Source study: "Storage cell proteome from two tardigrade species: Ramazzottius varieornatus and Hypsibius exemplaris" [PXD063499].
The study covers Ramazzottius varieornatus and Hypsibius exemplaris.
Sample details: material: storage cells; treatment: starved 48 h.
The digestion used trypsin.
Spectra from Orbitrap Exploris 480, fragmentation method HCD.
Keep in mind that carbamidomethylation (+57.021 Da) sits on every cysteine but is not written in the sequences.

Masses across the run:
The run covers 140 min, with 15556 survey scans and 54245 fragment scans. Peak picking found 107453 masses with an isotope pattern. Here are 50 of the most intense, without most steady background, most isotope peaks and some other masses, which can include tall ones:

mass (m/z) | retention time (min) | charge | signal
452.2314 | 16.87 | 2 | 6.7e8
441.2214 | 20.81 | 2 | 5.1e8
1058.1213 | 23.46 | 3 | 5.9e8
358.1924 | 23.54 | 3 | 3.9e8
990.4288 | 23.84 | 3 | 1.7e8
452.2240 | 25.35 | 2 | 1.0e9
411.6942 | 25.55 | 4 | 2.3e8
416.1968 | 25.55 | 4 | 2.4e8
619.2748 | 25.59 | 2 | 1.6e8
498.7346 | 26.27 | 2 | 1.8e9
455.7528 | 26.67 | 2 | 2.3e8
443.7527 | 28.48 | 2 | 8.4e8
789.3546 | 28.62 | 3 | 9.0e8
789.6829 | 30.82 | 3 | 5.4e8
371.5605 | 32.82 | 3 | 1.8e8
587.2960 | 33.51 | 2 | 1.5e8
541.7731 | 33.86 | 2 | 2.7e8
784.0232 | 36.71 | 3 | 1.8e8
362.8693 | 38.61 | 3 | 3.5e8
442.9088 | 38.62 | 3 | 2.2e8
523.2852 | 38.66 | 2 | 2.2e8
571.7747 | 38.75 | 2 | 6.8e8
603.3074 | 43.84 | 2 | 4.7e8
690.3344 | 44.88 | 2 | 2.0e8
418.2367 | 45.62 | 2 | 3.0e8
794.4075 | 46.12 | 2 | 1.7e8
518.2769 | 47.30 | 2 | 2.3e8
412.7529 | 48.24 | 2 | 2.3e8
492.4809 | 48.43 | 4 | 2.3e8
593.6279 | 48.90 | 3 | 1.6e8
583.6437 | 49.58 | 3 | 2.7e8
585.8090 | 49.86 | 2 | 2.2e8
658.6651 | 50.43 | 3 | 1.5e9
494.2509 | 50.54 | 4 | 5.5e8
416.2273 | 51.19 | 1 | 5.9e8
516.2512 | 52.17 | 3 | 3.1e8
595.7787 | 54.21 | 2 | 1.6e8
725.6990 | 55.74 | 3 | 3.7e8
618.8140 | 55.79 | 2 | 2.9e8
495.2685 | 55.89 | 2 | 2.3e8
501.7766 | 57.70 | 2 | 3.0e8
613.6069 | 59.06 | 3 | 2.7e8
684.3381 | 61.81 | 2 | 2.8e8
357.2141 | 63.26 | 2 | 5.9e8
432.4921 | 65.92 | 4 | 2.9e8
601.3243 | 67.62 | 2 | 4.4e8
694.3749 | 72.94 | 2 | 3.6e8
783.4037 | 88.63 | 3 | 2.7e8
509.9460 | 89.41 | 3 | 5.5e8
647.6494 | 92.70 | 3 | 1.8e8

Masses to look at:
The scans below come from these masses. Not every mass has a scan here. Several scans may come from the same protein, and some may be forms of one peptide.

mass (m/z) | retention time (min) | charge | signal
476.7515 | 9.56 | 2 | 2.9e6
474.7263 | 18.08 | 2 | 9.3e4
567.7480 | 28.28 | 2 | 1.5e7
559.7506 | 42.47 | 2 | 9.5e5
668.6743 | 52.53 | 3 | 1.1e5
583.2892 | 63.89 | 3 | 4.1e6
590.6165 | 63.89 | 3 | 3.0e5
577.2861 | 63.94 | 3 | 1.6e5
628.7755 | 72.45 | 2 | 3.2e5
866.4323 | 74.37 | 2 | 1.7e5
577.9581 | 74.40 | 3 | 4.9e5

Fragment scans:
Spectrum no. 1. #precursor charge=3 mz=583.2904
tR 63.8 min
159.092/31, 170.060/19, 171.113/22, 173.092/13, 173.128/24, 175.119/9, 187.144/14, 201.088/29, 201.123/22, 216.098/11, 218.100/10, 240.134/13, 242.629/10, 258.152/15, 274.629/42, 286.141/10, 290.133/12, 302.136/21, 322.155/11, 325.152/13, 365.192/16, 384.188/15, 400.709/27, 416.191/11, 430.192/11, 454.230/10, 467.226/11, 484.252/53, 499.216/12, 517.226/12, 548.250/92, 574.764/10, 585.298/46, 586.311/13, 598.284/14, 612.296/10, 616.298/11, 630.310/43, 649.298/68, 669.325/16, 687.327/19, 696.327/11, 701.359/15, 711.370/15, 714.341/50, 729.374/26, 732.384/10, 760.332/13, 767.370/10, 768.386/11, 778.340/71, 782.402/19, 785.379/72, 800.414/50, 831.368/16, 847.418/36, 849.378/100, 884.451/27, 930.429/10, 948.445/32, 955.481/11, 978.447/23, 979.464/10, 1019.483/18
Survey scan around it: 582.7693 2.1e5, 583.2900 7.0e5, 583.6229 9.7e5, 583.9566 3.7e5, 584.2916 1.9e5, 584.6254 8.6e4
Assignment: ISGASVDVAVAETPEM[Oxidation]R 99%
Fragment matches:
- 171.113: internal VA
- 173.092: internal AE-CO
- 173.128: a2+
- 175.119: y1+
- 201.088: internal AE
- 201.123: b2+
- 216.098: internal SGA
- 240.134: b3-H2O+
- 242.629: y4-CH4SO++
- 274.629: y4++
- 286.141: internal DVA
- 302.136: internal SVD
- 322.155: y2+
- 325.152: y5++
- 416.191: y7-H2O++
- 484.252: y4-CH4SO+
- 548.250: y4+
- 585.298: y5-CH4SO+
- 612.296: b7-H2O+
- 630.310: b7+
- 649.298: y5+
- 711.370: b8-H2O+
- 714.341: y6-CH4SO+
- 729.374: b8+
- 760.332: y6-H2O+
- 778.340: y6+
- 782.402: b9-H2O+
- 785.379: y7-CH4SO+
- 800.414: b9+
- 831.368: y7-H2O+
- 849.378: y7+
- 884.451: y8-CH4SO+
- 930.429: y8-H2O+
- 948.445: y8+
- 955.481: y9-CH4SO+
- 1019.483: y9+

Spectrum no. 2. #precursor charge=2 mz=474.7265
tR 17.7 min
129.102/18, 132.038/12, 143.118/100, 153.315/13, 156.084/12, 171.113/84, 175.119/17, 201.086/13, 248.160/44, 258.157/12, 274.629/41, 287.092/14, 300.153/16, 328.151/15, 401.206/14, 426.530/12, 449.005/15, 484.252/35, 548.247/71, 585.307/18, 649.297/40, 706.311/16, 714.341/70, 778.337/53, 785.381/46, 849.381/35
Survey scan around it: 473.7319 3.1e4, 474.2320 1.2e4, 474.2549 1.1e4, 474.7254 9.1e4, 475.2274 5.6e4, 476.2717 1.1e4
Relative to scan 1, the neutral mass is about 799.41 Da lighter. The peaks in common include that scan's y1+, y4+, y4++, y5+, y6+ and y7+.
Assignment: VAETPEM[Oxidation]R 95%
Fragment matches:
- 143.118: a2+
- 171.113: b2+
- 175.119: y1+
- 201.086: internal AE
- 258.157: y2-CH4SO+
- 274.629: y4++
- 300.153: b3+
- 328.151: internal ETP
- 401.206: b4+
- 484.252: y4-CH4SO+
- 548.247: y4+
- 649.297: y5+
- 714.341: y6-CH4SO+
- 778.337: y6+
- 785.381: y7-CH4SO+
- 849.381: y7+

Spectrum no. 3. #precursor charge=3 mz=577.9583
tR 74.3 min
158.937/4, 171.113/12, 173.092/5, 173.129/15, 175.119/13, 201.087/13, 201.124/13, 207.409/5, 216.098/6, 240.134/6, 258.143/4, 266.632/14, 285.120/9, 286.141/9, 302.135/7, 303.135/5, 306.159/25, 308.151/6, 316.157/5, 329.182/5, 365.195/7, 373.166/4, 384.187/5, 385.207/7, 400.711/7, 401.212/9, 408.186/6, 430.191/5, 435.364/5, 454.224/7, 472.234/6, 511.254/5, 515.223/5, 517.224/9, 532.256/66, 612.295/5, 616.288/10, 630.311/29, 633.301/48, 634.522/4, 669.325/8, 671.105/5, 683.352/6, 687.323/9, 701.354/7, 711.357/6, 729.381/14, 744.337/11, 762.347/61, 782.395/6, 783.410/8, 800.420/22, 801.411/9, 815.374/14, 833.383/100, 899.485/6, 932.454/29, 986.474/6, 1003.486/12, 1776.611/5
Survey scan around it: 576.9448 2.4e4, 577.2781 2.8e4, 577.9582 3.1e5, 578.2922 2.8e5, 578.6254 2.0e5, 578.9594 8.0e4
Relative to scan 1, the neutral mass is about 16.00 Da lighter. The peaks in common include that scan's b2+, b7+, b8+, b9+ and y1+. Moved by the same mass, divided by the ion's charge: scan 1's y2+ to 306.159, y4+ to 532.256, y4++ to 266.632, y5+ to 633.301, y6+ to 762.347.
Assignment: ISGASVDVAVAETPEMR 99%
Fragment matches:
- 171.113: internal VA
- 173.092: internal AE-CO
- 173.129: a2+
- 175.119: y1+
- 201.087: internal AE
- 201.124: b2+
- 216.098: internal SGA
- 240.134: b3-H2O+
- 258.143: b3+
- 266.632: y4++
- 286.141: internal DVA
- 302.135: internal SVD
- 306.159: y2+
- 308.151: y5-H2O++
- 329.182: b4+
- 373.166: y6-NH3++
- 385.207: internal VDVA
- 408.186: y7-H2O++
- 511.254: y15+++
- 532.256: y4+
- 612.295: b7-H2O+
- 630.311: b7+
- 633.301: y5+
- 729.381: b8+
- 744.337: y6-H2O+
- 762.347: y6+
- 800.420: b9+
- 815.374: y7-H2O+
- 833.383: y7+
- 899.485: b10+
- 932.454: y8+
- 1003.486: y9+

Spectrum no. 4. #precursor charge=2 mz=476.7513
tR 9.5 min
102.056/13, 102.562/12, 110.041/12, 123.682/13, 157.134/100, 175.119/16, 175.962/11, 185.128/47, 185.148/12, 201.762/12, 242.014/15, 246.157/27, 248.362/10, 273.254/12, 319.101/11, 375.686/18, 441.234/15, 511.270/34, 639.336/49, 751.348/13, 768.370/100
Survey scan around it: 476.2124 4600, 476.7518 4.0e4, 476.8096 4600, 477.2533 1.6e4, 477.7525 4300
Assignment: ALEQQHAR 98%
Fragment matches:
- 102.056: Imm-E
- 157.134: a2+
- 175.119: y1+
- 185.128: b2+
- 246.157: y2+
- 375.686: y6-H2O++
- 441.234: y7++
- 511.270: y4+
- 639.336: y5+
- 751.348: y6-NH3+
- 768.370: y6+

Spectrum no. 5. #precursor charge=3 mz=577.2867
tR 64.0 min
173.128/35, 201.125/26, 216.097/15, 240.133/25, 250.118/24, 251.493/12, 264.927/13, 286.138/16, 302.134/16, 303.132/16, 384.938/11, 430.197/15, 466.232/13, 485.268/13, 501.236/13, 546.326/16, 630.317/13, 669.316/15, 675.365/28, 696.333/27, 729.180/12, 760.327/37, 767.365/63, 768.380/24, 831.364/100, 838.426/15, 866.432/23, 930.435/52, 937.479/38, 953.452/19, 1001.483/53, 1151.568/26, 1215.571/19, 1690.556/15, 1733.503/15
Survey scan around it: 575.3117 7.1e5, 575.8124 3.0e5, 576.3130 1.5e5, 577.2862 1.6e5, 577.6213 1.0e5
Assignment: ISGASVDVAVAET[Dehydrated]PEM[Oxidation]R 20% / ISGASVDVAVAE[Dehydrated]TPEM[Oxidation]R 10% / ISGASVDVAVAETPE[Dehydrated]M[Oxidation]R 10%
The doubt is over which residue is modified.
Fragment matches (top candidate):
- 173.128: a2+
- 201.125: b2+
- 216.097: internal SGA
- 240.133: b3-H2O+
- 286.138: internal DVA
- 302.134: internal SVD
- 303.132: internal SGAS
- 501.236: y9++
- 630.317: b7+
- 696.333: y6-CH4SO+
- 760.327: y6+
- 767.365: y7-CH4SO+
- 831.364: y7+
- 866.432: y8-CH4SO+
- 930.435: y8+
- 937.479: y9-CH4SO+
- 1001.483: y9+
- 1151.568: y11-CH4SO+
- 1215.571: y11+

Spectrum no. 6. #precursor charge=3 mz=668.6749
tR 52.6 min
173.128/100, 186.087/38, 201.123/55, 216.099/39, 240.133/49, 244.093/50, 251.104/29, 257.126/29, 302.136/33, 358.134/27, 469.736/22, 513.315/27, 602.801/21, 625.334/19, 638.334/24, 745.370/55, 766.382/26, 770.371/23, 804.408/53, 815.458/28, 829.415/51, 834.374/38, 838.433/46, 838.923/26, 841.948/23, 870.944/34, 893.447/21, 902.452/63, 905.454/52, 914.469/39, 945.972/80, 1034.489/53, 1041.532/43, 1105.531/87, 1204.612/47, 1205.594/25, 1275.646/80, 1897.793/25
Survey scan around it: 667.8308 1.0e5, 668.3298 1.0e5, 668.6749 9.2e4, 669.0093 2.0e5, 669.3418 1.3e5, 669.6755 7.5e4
Against scan 1, the neutral mass is about 256.15 Da heavier. Recurring here: that scan's b2+. Moved by the same mass: scan 1's y4+ to 804.408 (y6+ here), y5+ to 905.454 (y7+ here), y6+ to 1034.489 (y8+ here), y7+ to 1105.531 (y9+ here), y8+ to 1204.612 (y10+ here).
Assignment: ISGASVDVAVAETPEM[Oxidation]RQK 99%
Fragment matches:
- 173.128: a2+
- 201.123: b2+
- 216.099: internal SGA
- 240.133: b3-H2O+
- 302.136: internal SVD
- 602.801: y10++
- 638.334: y11++
- 745.370: y13++
- 804.408: y6+
- 829.415: y15-H2O++
- 838.433: y15++
- 893.447: y17-H2O++
- 902.452: y17++
- 905.454: y7+
- 945.972: y18++
- 1034.489: y8+
- 1041.532: y9-CH4SO+
- 1105.531: y9+
- 1204.612: y10+
- 1275.646: y11+

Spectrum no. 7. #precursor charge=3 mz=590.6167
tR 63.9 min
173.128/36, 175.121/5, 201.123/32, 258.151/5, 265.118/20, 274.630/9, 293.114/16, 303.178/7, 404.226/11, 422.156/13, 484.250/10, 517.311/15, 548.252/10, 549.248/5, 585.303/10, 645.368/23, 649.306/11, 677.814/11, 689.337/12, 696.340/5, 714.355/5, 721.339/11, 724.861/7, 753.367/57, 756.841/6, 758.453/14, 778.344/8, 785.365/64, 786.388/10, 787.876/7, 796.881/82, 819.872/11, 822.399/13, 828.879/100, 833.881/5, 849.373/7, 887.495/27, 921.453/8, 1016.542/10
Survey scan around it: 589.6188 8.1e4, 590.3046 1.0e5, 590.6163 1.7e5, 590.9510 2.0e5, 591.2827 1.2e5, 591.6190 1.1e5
Compared with scan 1, the neutral mass is about 21.98 Da heavier. Shared peaks include that scan's b2+, y1+, y4+, y4++, y5+, y6+ and y7+. Shifted by that mass: scan 1's b9+ to 822.399.
Assignment: ISGASVDVAVAETPEM[Oxidation]R with a sodium ion in place of a proton (+21.982 Da) (unlocalised) 85%
Fragment matches:
- 173.128: a2+
- 175.121: y1+
- 201.123: b2+
- 274.630: y4++
- 484.250: y4-CH4SO+
- 548.252: y4+
- 585.303: y5-CH4SO+
- 649.306: y5+
- 677.814: y12++
- 689.337: y13-CH4SO++
- 721.339: y13++
- 753.367: y15-CH4SO++
- 756.841: y14++
- 778.344: y6+
- 785.365: y15++
- 796.881: y16-CH4SO++
- 819.872: y16-H2O++
- 822.399: b9+
- 828.879: y16++
- 849.373: y7+
- 921.453: b10+

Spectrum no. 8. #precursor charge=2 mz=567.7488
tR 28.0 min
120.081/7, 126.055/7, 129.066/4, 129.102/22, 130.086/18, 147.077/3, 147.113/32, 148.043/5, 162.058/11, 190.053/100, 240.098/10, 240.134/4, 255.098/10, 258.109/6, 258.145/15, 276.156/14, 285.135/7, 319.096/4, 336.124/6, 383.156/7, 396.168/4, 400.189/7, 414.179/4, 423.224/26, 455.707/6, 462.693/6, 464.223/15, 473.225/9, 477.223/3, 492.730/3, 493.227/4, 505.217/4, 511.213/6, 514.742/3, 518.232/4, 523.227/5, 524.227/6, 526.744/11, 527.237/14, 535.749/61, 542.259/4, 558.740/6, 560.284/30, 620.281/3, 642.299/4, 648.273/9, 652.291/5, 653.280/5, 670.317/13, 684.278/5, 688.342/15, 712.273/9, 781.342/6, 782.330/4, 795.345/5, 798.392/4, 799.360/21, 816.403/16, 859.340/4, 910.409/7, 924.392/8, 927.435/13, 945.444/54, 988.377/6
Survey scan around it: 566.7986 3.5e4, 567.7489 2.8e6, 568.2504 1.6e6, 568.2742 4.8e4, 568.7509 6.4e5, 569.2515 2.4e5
Assignment: [Acetyl]-M[Oxidation]EQQHFEK 99%
Fragment matches:
- 120.081: Imm-F
- 129.102: y1-H2O+
- 130.086: y1-NH3+
- 147.113: y1+
- 162.058: a1+
- 190.053: b1+
- 240.098: internal EQ-H2O
- 255.098: b2-CH4SO+
- 258.109: internal EQ
- 258.145: y2-H2O+
- 276.156: y2+
- 285.135: internal HF
- 319.096: b2+
- 383.156: b3-CH4SO+
- 396.168: internal HFE-H2O
- 400.189: y6-NH3++
- 414.179: internal HFE
- 423.224: y3+
- 464.223: y7-H2O++
- 473.225: y7++
- 511.213: b4-CH4SO+
- 523.227: internal EQQH
- 535.749: precursor-CH4SO++
- 558.740: precursor-H2O++
- 560.284: y4+
- 648.273: b5-CH4SO+
- 684.278: a5+
- 688.342: y5+
- 712.273: b5+
- 795.345: b6-CH4SO+
- 798.392: y6-H2O+
- 816.403: y6+
- 859.340: b6+
- 924.392: b7-CH4SO+
- 927.435: y7-H2O+
- 945.444: y7+
- 988.377: b7+

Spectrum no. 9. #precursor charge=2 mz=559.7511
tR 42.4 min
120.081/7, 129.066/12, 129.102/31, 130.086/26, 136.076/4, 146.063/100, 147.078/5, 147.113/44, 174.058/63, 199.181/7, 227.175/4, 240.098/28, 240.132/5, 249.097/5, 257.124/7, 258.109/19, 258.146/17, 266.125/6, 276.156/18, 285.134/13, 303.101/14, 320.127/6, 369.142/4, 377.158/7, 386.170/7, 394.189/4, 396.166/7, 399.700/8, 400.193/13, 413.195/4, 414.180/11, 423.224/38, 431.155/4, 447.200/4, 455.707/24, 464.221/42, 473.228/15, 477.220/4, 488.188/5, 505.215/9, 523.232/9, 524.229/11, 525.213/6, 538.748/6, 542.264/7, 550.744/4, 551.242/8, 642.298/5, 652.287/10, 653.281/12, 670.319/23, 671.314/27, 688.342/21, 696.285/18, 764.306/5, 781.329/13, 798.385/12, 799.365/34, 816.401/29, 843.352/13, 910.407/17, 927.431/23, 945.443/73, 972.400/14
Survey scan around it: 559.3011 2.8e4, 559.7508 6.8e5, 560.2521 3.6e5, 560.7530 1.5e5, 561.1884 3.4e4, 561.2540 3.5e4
Against scan 8, this peptide measures about 16.00 Da lighter. Recurring here: scan 8's y1+, y2+, y3+, y5+, y6+, y7+ and y7++. Moved by the same mass: scan 8's b1+ to 174.058, b2+ to 303.101, b5+ to 696.285, b6+ to 843.352.
Assignment: [Acetyl]-MEQQHFEK 99%
Fragment matches:
- 120.081: Imm-F
- 129.102: y1-H2O+
- 130.086: y1-NH3+
- 146.063: a1+
- 147.113: y1+
- 174.058: b1+
- 240.098: internal EQ-H2O
- 257.124: internal QQ
- 258.109: internal EQ
- 258.146: y2-H2O+
- 266.125: internal QH
- 276.156: y2+
- 285.134: internal HF
- 303.101: b2+
- 386.170: internal EQQ
- 396.166: internal HFE-H2O
- 399.700: y6-H2O++
- 400.193: y6-NH3++
- 413.195: internal QHF
- 414.180: internal HFE
- 423.224: y3+
- 431.155: b3+
- 464.221: y7-H2O++
- 473.228: y7++
- 550.744: precursor-H2O++
- 551.242: precursor-NH3++
- 671.314: y5-NH3+
- 688.342: y5+
- 696.285: b5+
- 798.385: y6-H2O+
- 816.401: y6+
- 843.352: b6+
- 927.431: y7-H2O+
- 945.443: y7+

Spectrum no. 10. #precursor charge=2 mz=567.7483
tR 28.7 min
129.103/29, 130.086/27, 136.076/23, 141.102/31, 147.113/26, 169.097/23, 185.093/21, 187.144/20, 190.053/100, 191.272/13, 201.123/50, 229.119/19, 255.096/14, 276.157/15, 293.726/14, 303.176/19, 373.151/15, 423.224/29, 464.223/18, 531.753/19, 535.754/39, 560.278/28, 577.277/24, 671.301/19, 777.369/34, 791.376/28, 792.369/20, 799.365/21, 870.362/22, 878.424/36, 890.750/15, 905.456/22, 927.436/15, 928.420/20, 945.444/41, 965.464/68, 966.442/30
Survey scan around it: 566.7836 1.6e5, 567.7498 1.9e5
The same precursor as scan 8. Recurring here: that scan's b1+, y1+, y2+, y3+, y4+ and y7+.
Assignment: [Acetyl]-M[Oxidation]EQQHFEK 99%
Fragment matches:
- 129.103: y1-H2O+
- 130.086: y1-NH3+
- 147.113: y1+
- 190.053: b1+
- 255.096: b2-CH4SO+
- 276.157: y2+
- 423.224: y3+
- 464.223: y7-H2O++
- 560.278: y4+
- 799.365: y6-NH3+
- 927.436: y7-H2O+
- 928.420: y7-NH3+
- 945.444: y7+

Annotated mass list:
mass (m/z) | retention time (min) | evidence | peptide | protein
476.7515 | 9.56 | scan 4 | ALEQQHAR | CAHS6 (A0A1D1UM97)
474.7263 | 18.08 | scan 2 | VAETPEM[Oxidation]R | CAHS6 (A0A1D1UM97)
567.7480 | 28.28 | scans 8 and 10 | [Acetyl]-M[Oxidation]EQQHFEK | CAHS6 (A0A1D1UM97)
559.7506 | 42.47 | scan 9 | [Acetyl]-MEQQHFEK | CAHS6 (A0A1D1UM97)
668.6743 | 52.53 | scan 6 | ISGASVDVAVAETPEM[Oxidation]RQK | CAHS6 (A0A1D1UM97)
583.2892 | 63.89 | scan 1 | ISGASVDVAVAETPEM[Oxidation]R | CAHS6 (A0A1D1UM97)
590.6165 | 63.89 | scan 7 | ISGASVDVAVAETPEM[Oxidation]R plus a sodium ion in place of a proton (+21.982 Da), site not determined | CAHS6 (A0A1D1UM97)
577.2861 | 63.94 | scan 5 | ISGASVDVAVAET[Dehydrated]PEM[Oxidation]R (only a guess) | CAHS6 (A0A1D1UM97), if the peptide is right
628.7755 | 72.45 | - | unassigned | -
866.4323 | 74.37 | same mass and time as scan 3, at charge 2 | ISGASVDVAVAETPEMR | CAHS6 (A0A1D1UM97)
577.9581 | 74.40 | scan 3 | ISGASVDVAVAETPEMR | CAHS6 (A0A1D1UM97)

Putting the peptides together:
- Scans 1, 2, 3, 4, 6, 7, 8, 9 and 10: 5 peptides of CAHS6 (RvY_01096-1, A0A1D1UM97). These scans cover residues 1-8, 80-98 and 142-149 of its 243 residues. Scan 5 may belong here too.